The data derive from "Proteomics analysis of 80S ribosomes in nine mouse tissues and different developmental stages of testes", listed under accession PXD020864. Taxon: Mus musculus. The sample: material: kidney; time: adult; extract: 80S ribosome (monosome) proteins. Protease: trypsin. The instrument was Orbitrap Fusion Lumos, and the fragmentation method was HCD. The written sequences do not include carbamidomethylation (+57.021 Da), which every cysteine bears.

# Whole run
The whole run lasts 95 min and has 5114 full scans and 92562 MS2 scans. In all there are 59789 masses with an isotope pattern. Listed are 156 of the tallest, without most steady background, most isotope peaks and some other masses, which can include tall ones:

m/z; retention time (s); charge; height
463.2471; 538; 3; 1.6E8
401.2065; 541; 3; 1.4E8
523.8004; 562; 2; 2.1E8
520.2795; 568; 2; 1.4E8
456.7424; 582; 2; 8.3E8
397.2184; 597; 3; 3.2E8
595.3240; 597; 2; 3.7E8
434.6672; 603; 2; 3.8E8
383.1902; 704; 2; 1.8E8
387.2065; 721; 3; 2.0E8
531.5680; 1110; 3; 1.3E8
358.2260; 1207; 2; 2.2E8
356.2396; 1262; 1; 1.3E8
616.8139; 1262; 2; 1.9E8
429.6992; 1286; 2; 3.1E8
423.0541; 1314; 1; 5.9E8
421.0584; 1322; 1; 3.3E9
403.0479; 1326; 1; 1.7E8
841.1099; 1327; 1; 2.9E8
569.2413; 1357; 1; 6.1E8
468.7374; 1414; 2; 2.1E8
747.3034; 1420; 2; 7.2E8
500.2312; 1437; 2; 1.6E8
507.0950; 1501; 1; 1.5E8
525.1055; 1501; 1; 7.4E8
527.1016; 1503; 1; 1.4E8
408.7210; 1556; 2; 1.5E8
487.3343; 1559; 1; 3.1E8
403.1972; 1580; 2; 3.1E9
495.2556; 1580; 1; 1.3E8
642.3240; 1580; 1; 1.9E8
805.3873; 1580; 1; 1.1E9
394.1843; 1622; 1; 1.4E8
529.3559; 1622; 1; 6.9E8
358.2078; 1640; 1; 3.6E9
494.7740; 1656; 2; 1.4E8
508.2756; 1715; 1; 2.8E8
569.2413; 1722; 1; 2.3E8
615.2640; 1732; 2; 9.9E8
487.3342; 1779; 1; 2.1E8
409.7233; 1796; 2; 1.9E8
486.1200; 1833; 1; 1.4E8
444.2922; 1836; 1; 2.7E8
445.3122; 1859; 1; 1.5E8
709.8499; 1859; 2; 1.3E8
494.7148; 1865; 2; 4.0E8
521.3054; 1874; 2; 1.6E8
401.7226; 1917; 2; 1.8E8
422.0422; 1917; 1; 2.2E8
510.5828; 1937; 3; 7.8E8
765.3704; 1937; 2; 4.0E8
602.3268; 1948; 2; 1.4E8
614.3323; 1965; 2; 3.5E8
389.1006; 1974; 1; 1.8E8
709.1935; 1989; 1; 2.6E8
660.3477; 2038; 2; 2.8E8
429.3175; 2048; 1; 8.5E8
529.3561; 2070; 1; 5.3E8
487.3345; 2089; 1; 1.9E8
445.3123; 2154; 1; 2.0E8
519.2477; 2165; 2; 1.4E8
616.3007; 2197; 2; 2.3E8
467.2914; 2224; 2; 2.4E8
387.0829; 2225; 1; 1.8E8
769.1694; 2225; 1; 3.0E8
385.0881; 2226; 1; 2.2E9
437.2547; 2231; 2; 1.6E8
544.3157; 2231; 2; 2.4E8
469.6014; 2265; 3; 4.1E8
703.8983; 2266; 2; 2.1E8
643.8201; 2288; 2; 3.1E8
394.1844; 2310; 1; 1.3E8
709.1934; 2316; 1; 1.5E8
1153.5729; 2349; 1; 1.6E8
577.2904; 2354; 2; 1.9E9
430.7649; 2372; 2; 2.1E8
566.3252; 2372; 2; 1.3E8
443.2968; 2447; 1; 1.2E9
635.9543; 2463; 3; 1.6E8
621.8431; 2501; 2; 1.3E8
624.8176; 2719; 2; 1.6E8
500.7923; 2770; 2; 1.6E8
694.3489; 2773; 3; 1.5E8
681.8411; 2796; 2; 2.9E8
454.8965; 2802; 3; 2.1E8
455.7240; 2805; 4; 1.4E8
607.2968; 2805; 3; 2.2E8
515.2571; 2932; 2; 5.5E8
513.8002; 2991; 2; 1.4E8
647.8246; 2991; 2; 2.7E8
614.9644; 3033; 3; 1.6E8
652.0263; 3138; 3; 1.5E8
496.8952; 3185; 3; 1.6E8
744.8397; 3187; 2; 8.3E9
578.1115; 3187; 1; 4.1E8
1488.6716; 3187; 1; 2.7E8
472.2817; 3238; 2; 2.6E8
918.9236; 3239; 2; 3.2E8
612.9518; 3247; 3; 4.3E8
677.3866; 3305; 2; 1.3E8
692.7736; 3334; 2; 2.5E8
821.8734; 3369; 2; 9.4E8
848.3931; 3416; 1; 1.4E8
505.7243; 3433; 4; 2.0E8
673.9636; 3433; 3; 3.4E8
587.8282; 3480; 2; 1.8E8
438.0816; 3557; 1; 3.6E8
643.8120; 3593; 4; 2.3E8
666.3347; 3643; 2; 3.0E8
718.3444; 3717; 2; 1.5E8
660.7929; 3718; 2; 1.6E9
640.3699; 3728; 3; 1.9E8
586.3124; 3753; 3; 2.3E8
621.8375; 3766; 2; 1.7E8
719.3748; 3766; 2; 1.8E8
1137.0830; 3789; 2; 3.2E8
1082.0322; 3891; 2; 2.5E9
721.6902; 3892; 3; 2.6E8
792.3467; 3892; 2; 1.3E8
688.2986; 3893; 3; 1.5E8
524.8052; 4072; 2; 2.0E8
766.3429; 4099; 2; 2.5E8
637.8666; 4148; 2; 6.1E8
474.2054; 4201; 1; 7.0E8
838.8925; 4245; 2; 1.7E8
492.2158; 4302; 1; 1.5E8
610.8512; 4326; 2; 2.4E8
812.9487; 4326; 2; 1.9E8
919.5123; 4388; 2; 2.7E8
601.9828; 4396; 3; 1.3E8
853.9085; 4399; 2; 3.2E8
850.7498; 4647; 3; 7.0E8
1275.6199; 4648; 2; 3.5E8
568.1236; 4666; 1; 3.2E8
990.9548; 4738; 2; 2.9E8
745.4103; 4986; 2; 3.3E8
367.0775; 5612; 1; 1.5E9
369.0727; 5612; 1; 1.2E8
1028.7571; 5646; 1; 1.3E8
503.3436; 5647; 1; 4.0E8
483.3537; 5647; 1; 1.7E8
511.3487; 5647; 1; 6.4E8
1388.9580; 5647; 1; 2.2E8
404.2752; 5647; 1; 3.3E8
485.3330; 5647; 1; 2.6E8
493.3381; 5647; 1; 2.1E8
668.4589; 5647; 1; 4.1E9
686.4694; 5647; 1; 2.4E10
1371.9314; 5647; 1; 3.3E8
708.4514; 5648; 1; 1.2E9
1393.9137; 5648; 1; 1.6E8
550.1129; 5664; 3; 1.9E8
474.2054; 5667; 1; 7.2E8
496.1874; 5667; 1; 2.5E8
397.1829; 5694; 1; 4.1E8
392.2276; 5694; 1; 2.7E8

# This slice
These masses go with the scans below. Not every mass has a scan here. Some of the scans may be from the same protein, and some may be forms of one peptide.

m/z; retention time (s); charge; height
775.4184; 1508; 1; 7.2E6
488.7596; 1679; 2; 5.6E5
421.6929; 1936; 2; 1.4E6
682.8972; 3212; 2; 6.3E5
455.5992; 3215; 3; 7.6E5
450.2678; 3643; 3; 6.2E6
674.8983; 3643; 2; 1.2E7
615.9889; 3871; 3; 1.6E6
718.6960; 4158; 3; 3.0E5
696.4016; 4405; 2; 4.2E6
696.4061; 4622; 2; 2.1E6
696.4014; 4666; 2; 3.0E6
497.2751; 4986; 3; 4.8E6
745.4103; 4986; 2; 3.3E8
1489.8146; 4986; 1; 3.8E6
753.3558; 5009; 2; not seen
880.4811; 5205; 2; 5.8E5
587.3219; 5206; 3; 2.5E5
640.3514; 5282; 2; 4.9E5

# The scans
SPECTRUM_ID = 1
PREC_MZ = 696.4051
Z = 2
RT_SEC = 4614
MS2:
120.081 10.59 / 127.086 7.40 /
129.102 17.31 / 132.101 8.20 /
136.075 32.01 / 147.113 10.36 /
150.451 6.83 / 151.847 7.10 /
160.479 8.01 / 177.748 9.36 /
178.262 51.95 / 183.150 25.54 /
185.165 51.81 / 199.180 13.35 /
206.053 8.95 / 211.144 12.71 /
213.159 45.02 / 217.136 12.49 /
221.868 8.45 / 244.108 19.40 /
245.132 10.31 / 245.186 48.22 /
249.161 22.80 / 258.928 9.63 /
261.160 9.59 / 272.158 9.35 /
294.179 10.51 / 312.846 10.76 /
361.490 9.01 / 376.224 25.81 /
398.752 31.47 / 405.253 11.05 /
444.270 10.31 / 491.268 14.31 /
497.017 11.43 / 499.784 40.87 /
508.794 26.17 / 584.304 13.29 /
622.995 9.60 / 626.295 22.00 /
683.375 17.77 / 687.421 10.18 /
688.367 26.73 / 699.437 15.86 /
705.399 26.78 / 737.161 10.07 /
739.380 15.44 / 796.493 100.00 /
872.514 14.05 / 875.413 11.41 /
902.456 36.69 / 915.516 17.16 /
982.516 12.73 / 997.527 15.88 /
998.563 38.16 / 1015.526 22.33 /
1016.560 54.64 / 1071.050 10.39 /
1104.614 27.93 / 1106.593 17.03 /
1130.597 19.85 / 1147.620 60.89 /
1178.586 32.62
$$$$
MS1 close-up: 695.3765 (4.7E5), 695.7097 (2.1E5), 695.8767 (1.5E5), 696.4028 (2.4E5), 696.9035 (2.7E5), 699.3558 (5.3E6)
Fragment matches: 132.10 is y1, 245.19 is y2, 376.22 is y3, 687.42 is y6, 405.25 is b3, 705.40 is b5, 915.52 is b7, 1016.56 is b8, 508.79 is b8(2+), 1147.62 is b9, 688.37 is b5-NH3, 998.56 is b8-H2O, 499.78 is b8-H2O(2+), 1130.60 is b9-NH3, 136.08 is immonium Y
Candidates, best first: {"KYLEK(+43.01)PITMLL": "good"}

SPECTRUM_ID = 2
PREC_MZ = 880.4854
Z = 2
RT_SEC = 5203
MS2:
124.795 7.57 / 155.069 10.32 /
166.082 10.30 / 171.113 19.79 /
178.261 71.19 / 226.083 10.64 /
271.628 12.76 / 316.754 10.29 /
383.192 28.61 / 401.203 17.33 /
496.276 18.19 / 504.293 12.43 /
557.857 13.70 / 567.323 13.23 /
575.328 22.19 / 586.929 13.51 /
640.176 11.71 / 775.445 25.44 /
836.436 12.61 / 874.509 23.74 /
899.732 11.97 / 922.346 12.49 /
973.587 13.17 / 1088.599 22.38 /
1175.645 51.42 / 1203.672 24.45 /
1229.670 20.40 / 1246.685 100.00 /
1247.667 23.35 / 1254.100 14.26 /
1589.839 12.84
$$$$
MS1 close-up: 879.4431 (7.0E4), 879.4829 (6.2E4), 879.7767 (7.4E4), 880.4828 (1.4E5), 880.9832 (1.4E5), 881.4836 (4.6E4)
Fragment matches: 504.29 is y4, 575.33 is y5, 775.45 is y7, 874.51 is y8, 973.59 is y9, 1088.60 is y10, 1175.65 is y11, 1246.69 is y12, 1589.84 is y15, 171.11 is b2, 401.20 is b4, 1229.67 is y12-NH3, 383.19 is b4-H2O, 496.28 is b5-H2O, 567.32 is b6-H2O
Candidates, best first: {"GLETIASDVVSLASK(+43.01)AR": "good"}

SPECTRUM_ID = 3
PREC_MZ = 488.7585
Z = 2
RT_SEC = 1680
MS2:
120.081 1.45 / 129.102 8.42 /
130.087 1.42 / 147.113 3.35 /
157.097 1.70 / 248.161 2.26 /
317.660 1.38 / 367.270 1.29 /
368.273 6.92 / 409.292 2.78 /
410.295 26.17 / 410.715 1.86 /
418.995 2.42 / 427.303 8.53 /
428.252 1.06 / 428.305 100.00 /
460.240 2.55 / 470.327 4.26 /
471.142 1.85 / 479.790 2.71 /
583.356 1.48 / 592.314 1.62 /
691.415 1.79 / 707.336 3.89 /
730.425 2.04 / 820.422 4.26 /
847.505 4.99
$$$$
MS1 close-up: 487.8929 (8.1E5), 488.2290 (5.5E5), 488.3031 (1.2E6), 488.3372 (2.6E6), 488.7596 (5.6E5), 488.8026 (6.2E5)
Fragment matches: 147.11 is y1, 248.16 is y2, 820.42 is y7, 410.72 is y7(2+), 157.10 is b2, 428.25 is b5, 130.09 is y1-NH3, 129.10 is a2
Candidates, best first: {"GVAISWDTK": "good"}

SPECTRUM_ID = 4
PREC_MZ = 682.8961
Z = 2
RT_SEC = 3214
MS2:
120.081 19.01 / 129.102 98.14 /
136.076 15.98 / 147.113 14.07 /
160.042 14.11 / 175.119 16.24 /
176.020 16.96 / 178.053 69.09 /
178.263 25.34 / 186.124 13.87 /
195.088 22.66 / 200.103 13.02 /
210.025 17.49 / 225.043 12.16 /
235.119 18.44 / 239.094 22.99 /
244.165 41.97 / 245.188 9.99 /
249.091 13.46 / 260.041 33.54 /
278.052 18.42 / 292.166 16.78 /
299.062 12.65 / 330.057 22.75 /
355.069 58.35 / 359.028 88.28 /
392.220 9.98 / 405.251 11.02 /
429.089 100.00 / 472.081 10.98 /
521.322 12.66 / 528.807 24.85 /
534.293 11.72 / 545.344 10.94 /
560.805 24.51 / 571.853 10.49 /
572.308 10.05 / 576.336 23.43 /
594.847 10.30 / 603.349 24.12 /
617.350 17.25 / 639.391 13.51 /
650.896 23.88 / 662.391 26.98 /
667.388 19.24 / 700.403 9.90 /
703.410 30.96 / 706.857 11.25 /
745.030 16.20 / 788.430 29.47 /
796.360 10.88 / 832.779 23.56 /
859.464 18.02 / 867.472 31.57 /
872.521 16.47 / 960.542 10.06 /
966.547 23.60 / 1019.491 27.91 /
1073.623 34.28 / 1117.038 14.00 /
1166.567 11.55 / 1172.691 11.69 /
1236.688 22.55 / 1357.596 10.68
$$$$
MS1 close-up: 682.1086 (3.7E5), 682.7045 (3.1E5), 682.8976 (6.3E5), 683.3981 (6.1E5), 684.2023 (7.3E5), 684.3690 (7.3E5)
Fragment matches: 245.19 is y2, 392.22 is y3, 703.41 is y6, 960.54 is y8, 1073.62 is y9, 1236.69 is y10, 292.17 is b2, 405.25 is b3, 534.29 is b4, 662.39 is b5, 872.52 is b7, 560.81 is b9(2+), 617.35 is b10(2+), 528.81 is y9-NH3(2+), 1172.69 is y10-CH4SO, 650.90 is precursor-CH4SO(2+), 136.08 is immonium Y
Candidates, best first: {"KYLEKPITM(+15.99)LL": "firm"}

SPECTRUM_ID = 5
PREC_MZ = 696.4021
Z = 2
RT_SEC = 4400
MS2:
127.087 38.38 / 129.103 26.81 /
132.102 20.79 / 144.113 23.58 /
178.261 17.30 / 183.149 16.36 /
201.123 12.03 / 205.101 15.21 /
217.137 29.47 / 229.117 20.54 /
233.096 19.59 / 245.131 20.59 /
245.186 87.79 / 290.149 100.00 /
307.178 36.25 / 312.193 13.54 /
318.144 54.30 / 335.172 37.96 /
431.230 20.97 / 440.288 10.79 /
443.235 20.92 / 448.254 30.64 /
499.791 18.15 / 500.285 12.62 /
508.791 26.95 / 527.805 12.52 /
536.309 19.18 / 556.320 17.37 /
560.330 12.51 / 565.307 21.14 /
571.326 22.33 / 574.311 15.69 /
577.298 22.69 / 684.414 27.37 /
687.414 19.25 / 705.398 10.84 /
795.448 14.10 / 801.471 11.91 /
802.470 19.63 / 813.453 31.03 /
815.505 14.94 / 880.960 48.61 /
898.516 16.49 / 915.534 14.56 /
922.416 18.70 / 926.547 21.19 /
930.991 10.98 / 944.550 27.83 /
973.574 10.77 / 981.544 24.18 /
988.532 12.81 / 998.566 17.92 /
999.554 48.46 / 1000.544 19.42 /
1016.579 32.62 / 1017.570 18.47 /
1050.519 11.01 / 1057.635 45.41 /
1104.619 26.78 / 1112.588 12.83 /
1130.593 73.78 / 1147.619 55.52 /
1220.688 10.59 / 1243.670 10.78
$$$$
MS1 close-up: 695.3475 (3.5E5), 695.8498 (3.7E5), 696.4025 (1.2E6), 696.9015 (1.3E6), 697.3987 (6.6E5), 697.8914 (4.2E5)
The same precursor as scan 1, but 4 min earlier. A modification may sit on another residue here, which would move the fragments between the two sites. Shared peaks include that scan's b5, b7, b8, b8(2+), b9, y1, y2 and y6.
Fragment matches: 132.10 is y1, 245.19 is y2, 687.41 is y6, 815.51 is y7, 944.55 is y8, 1057.64 is y9, 1220.69 is y10, 335.17 is b2, 448.25 is b3, 577.30 is b4, 705.40 is b5, 915.53 is b7, 1016.58 is b8, 508.79 is b8(2+), 1147.62 is b9, 574.31 is b9(2+), 926.55 is y8-H2O, 318.14 is b2-NH3, 431.23 is b3-NH3, 998.57 is b8-H2O, 999.55 is b8-NH3, 499.79 is b8-H2O(2+), 500.29 is b8-NH3(2+), 1130.59 is b9-NH3, 565.31 is b9-H2O(2+), 1243.67 is b10-NH3, 144.11 is a1, 307.18 is a2, 205.10 is TM-CO internal, 217.14 is ML-CO internal, 233.10 is TM internal, 245.13 is ML internal, 312.19 is PIT internal, 440.29 is KPIT internal, 443.24 is PITM internal, 556.32 is PITML internal
Candidates, best first: {"K(+43.01)YLEKPITMLL": "tentative", "(+43.01)-KYLEKPITMLL": "speculative"}

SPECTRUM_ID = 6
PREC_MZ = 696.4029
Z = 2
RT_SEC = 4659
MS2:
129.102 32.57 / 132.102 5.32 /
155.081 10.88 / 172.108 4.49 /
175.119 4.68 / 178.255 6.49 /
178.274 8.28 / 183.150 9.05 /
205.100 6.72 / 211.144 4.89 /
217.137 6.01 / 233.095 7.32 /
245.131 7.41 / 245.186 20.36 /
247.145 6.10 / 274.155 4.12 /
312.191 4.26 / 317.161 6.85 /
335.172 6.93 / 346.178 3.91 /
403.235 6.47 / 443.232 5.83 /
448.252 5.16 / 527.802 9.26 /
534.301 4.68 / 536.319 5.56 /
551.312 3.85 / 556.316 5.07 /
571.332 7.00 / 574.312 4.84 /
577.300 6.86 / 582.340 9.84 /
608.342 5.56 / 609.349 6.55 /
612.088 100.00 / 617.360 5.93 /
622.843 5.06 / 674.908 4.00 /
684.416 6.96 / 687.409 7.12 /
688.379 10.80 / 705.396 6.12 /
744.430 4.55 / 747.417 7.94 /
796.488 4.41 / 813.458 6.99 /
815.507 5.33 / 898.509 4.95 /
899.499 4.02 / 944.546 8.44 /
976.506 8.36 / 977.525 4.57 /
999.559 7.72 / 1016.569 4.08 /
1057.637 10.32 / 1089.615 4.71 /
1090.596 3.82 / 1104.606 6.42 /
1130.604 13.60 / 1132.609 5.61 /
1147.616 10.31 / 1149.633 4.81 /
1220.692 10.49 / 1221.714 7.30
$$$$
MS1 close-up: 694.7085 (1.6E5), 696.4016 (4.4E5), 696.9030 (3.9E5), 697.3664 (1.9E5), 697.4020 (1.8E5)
The same precursor as scan 1. A modification may sit on another residue here, which would move the fragments between the two sites. Shared peaks include scan 1's b5, b8, b9, y1, y2 and y6.
Fragment matches: 132.10 is y1, 245.19 is y2, 687.41 is y6, 815.51 is y7, 944.55 is y8, 1057.64 is y9, 1220.69 is y10, 172.11 is b1, 335.17 is b2, 448.25 is b3, 577.30 is b4, 705.40 is b5, 1016.57 is b8, 1147.62 is b9, 574.31 is b9(2+), 317.16 is b2-H2O, 898.51 is b7-NH3, 999.56 is b8-NH3, 1130.60 is b9-NH3, 312.19 is PIT internal, 346.18 is ITM internal, 443.23 is PITM internal, 556.32 is PITML internal
Candidates, best first: {"(+43.01)-KYLEKPITMLL": "good"}

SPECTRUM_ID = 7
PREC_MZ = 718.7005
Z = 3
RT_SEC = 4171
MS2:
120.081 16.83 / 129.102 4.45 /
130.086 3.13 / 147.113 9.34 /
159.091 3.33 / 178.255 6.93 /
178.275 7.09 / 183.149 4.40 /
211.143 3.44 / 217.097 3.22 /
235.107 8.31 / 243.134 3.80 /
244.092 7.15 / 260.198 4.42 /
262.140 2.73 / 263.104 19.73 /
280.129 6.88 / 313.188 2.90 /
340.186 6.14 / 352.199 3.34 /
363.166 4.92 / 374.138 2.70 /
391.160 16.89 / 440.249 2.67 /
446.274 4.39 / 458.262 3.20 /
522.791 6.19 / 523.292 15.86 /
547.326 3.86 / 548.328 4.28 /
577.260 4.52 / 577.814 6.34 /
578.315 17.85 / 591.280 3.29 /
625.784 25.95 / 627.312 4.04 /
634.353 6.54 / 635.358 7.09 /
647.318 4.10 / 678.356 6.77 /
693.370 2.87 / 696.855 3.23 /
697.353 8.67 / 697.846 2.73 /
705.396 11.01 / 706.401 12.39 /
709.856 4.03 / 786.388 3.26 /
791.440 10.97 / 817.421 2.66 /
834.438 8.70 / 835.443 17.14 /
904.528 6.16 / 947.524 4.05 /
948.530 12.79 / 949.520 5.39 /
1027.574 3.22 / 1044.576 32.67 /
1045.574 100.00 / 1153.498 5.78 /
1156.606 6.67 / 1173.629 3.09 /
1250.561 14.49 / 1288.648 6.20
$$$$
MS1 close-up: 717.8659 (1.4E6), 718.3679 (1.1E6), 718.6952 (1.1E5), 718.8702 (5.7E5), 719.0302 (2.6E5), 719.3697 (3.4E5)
Fragment matches: 147.11 is y1, 1153.50 is y9, 577.26 is y9(2+), 1250.56 is y10, 625.78 is y10(2+), 352.20 is b3, 678.36 is b6, 791.44 is b7, 904.53 is b8, 129.10 is y1-H2O, 130.09 is y1-NH3, 120.08 is immonium F, 159.09 is immonium W
Candidates, best first: {"THLPTQLLPPSFWTNNCK": "good"}
Likely also present: FDQPLEASTWLK/2 at m/z 717.87, with 260.20 is y2, 263.10 is b2, 391.16 is b3, 446.27 is y3, 547.33 is y4, 634.35 is y5, 705.40 is y6, 834.44 is y7, 947.52 is y8, 1044.58 is y9

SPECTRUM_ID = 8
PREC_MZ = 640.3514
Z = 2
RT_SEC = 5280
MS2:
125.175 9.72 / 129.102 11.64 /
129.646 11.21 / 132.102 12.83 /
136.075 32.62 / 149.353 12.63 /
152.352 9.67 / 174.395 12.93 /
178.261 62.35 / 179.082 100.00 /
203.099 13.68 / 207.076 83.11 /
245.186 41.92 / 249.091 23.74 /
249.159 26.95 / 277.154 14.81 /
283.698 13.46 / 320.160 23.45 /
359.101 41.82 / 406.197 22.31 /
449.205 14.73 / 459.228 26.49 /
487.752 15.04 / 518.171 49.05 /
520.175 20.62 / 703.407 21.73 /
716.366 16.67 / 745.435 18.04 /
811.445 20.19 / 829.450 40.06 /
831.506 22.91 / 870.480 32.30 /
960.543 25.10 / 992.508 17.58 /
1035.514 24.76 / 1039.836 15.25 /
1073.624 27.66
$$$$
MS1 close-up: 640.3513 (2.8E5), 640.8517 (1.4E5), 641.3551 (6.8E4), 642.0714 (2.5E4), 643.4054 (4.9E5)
Compared with scan 4, this peptide measures about 85.09 Da lighter. Recurring here: that scan's y2, y6, y8 and y9. Shifted by that mass: scan 4's b2 to 207.08 (b1 here), b3 to 320.16 (b2 here), b4 to 449.21 (b3 here).
Fragment matches: 132.10 is y1, 245.19 is y2, 703.41 is y6, 831.51 is y7, 960.54 is y8, 1073.62 is y9, 207.08 is b1, 320.16 is b2, 449.21 is b3, 1035.51 is b8, 870.48 is b7-H2O, 179.08 is a1, 249.09 is TM(+15.99) internal, 459.23 is PITM(+15.99) internal, 136.08 is immonium Y
Candidates, best first: {"(+43.01)-YLEKPITM(+15.99)LL": "good"}

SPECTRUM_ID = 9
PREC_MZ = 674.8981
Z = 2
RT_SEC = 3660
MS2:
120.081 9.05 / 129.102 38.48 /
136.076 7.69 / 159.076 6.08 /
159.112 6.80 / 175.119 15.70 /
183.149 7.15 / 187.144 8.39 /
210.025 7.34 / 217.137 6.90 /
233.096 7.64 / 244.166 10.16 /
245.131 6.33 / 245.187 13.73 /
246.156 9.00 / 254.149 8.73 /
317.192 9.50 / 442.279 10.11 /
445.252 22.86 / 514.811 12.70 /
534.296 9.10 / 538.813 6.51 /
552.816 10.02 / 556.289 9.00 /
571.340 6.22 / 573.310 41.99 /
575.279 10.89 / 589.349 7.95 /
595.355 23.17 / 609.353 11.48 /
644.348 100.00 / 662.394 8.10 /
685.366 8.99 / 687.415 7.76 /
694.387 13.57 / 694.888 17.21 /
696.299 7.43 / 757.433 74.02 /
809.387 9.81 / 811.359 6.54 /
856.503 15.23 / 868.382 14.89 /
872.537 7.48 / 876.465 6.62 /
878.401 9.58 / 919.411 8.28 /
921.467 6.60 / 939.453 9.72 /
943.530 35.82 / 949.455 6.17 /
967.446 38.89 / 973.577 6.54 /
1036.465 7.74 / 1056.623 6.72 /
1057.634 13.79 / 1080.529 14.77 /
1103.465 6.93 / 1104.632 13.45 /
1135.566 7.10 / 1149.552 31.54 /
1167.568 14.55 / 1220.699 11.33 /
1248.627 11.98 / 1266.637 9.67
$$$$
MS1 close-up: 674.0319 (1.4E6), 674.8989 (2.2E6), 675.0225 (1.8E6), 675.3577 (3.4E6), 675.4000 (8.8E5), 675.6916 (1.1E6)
Relative to scan 4, this peptide measures about 16.00 Da lighter. The peaks in common include scan 4's b4, b5, b7 and y2. Moved by the same mass, divided by the ion's charge: scan 4's b9(2+) to 552.82, b10(2+) to 609.35, y6 to 687.42, y9 to 1057.63, y10 to 1220.70.
Fragment matches: 245.19 is y2, 687.42 is y6, 1057.63 is y9, 1220.70 is y10, 534.30 is b4, 662.39 is b5, 872.54 is b7, 973.58 is b8, 1104.63 is b9, 552.82 is b9(2+), 609.35 is b10(2+), 136.08 is immonium Y
Candidates, best first: {"KYLEKPITMLL": "good"}
Likely also present: GTLSDEHAGVISVLAQQAAR/3 at m/z 675.02, with 159.08 is b2, 175.12 is y1, 246.16 is y2, 445.25 is y4, 573.31 is y5, 644.35 is y6, 757.43 is y7, 811.36 is b8, 856.50 is y8, 868.38 is b9, 967.45 is b10, 1056.62 is y10, 1167.57 is b12, 1266.64 is b13

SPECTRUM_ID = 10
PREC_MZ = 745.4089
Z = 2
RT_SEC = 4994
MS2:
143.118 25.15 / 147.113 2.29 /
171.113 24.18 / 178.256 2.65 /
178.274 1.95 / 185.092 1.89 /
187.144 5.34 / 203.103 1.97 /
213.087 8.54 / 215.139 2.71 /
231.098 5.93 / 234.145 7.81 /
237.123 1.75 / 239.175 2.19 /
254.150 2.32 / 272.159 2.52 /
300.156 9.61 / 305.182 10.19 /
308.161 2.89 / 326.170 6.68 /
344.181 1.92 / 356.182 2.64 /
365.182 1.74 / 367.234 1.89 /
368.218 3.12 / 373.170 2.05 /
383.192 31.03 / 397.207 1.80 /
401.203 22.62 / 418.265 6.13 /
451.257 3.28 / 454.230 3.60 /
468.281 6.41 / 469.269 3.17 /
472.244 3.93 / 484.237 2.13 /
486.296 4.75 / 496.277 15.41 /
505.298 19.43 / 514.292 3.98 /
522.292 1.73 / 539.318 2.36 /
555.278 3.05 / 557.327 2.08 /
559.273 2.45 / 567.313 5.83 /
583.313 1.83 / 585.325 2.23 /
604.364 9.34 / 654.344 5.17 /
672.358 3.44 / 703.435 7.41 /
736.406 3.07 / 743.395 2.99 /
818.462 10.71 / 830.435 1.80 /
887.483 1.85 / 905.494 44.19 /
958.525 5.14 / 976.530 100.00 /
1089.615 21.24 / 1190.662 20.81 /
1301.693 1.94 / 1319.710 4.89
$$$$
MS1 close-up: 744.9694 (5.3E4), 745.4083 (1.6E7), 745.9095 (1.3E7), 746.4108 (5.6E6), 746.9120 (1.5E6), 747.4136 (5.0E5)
Relative to scan 2, the neutral mass is about 270.15 Da lighter. Shared peaks include that scan's b2 and b4. Shifted by that mass: scan 2's y4 to 234.15 (y2 here), y5 to 305.18 (y3 here), y7 to 505.30 (y5 here), y8 to 604.36 (y6 here), y9 to 703.44 (y7 here).
Fragment matches: 147.11 is y1, 234.15 is y2, 305.18 is y3, 418.27 is y4, 505.30 is y5, 604.36 is y6, 703.44 is y7, 818.46 is y8, 905.49 is y9, 976.53 is y10, 1089.62 is y11, 1190.66 is y12, 1319.71 is y13, 171.11 is b2, 300.16 is b3, 401.20 is b4, 514.29 is b5, 585.33 is b6, 672.36 is b7, 887.48 is y9-H2O, 958.53 is y10-H2O, 1301.69 is y13-H2O, 383.19 is b4-H2O, 496.28 is b5-H2O, 567.31 is b6-H2O, 654.34 is b7-H2O, 143.12 is a2, 272.16 is a3, 486.30 is a5, 557.33 is a6, 736.41 is precursor-H2O(2+), 187.14 is TI-CO internal, 203.10 is ET-CO internal, 213.09 is ET-H2O internal, 215.14 is TI internal, 231.10 is ET internal, 326.17 is LET-H2O internal, 344.18 is LET internal, 373.17 is ASDV internal
Candidates, best first: {"GLETIASDVVSLASK": "firm"}

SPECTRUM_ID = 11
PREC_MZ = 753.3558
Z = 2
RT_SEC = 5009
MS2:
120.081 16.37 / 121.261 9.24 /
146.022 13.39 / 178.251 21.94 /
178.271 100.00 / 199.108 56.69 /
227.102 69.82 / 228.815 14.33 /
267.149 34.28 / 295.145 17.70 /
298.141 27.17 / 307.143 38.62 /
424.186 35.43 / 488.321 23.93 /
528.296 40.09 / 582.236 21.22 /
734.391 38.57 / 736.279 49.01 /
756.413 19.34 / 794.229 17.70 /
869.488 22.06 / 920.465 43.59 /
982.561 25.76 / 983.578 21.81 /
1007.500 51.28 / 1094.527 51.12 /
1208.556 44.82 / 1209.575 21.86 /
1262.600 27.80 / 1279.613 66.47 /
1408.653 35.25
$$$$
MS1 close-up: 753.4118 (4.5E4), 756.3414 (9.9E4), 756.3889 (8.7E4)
Fragment matches: 488.32 is y4, 734.39 is y6, 920.47 is y7, 1007.50 is y8, 1094.53 is y9, 1208.56 is y10, 1279.61 is y11, 1408.65 is y12, 227.10 is b2, 298.14 is b3, 1262.60 is y11-NH3, 199.11 is a2
Candidates, best first: {"PEANSSWMDTVIR": "firm"}

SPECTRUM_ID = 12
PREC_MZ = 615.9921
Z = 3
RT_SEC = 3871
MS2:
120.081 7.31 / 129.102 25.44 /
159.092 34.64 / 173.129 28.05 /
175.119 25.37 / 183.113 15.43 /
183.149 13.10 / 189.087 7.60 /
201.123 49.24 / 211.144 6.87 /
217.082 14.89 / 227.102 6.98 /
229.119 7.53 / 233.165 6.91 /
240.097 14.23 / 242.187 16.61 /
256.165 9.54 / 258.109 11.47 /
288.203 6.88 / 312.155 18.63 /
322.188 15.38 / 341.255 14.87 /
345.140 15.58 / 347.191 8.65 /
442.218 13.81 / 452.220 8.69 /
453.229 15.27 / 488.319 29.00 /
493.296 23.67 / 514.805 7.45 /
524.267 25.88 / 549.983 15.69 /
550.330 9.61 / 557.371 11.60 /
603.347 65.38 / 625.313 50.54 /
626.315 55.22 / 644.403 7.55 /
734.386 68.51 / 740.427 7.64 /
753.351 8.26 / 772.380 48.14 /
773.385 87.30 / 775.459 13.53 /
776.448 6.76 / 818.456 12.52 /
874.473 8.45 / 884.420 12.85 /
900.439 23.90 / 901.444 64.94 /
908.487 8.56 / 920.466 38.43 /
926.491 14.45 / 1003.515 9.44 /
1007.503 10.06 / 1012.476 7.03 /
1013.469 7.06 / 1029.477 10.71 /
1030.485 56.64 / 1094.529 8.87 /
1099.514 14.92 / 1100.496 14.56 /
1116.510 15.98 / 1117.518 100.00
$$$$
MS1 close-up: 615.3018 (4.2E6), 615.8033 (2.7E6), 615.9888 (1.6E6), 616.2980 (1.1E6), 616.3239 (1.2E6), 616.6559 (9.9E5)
Against scan 11, this peptide measures about 340.26 Da heavier. Recurring here: that scan's y4, y6, y7, y8 and y9.
Fragment matches: 175.12 is y1, 288.20 is y2, 488.32 is y4, 603.35 is y5, 734.39 is y6, 920.47 is y7, 1007.50 is y8, 1094.53 is y9, 753.35 is y13(2+), 242.19 is b2, 341.26 is b3, 926.49 is b9, 452.22 is y7-NH3(2+), 211.14 is b4-NH3(2+), 908.49 is b9-H2O, 159.09 is immonium W
Candidates, best first: {"LKVPEANSSWMDTVIR": "good"}

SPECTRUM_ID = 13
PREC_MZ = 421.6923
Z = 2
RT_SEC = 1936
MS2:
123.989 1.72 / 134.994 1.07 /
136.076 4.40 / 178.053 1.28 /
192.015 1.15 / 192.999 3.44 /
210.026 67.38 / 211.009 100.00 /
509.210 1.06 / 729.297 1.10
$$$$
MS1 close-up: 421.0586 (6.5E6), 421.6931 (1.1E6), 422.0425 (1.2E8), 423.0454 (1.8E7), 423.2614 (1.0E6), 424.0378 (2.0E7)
Fragment matches: 136.08 is immonium Y
Candidates, best first: {"YGENFGR": "tentative"}

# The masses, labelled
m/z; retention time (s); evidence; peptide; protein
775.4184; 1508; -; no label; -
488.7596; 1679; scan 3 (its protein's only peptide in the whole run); GVAISWDTK; Fam170a (rests on one peptide)
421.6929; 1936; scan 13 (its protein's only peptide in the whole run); YGENFGR (uncertain); Zkscan2, if the peptide is right (rests on one peptide)
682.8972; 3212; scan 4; KYLEKPITM(+15.99)LL; Dlat
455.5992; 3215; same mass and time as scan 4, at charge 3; KYLEKPITM(+15.99)LL; Dlat
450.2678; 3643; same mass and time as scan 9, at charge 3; KYLEKPITMLL; Dlat
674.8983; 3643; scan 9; KYLEKPITMLL; Dlat
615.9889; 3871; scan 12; LKVPEANSSWMDTVIR; Dlat
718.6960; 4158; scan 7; THLPTQLLPPSFWTNNCK; Sult1c2
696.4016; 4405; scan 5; K(+43.01)YLEKPITMLL (site uncertain); Dlat
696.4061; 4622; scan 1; KYLEK(+43.01)PITMLL; Dlat
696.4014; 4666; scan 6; (+43.01)-KYLEKPITMLL; Dlat
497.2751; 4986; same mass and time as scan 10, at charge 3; GLETIASDVVSLASK; Dlat
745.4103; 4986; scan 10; GLETIASDVVSLASK; Dlat
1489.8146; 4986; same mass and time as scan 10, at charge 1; GLETIASDVVSLASK; Dlat
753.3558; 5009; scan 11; PEANSSWMDTVIR; Dlat
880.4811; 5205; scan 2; GLETIASDVVSLASK(+43.01)AR; Dlat
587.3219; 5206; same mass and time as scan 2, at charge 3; GLETIASDVVSLASK(+43.01)AR; Dlat
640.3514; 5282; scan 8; (+43.01)-YLEKPITM(+15.99)LL; Dlat

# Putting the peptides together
- Scans 1, 2, 4, 5, 6, 8, 9, 10, 11 and 12: 6 peptides of Dihydrolipoyllysine-residue acetyltransferase component of pyruvate dehydrogenase complex, mitochondrial (Dlat, Q8BMF4). These scans cover residues 484-499, 528-544 and 632-642 of its 642 residues.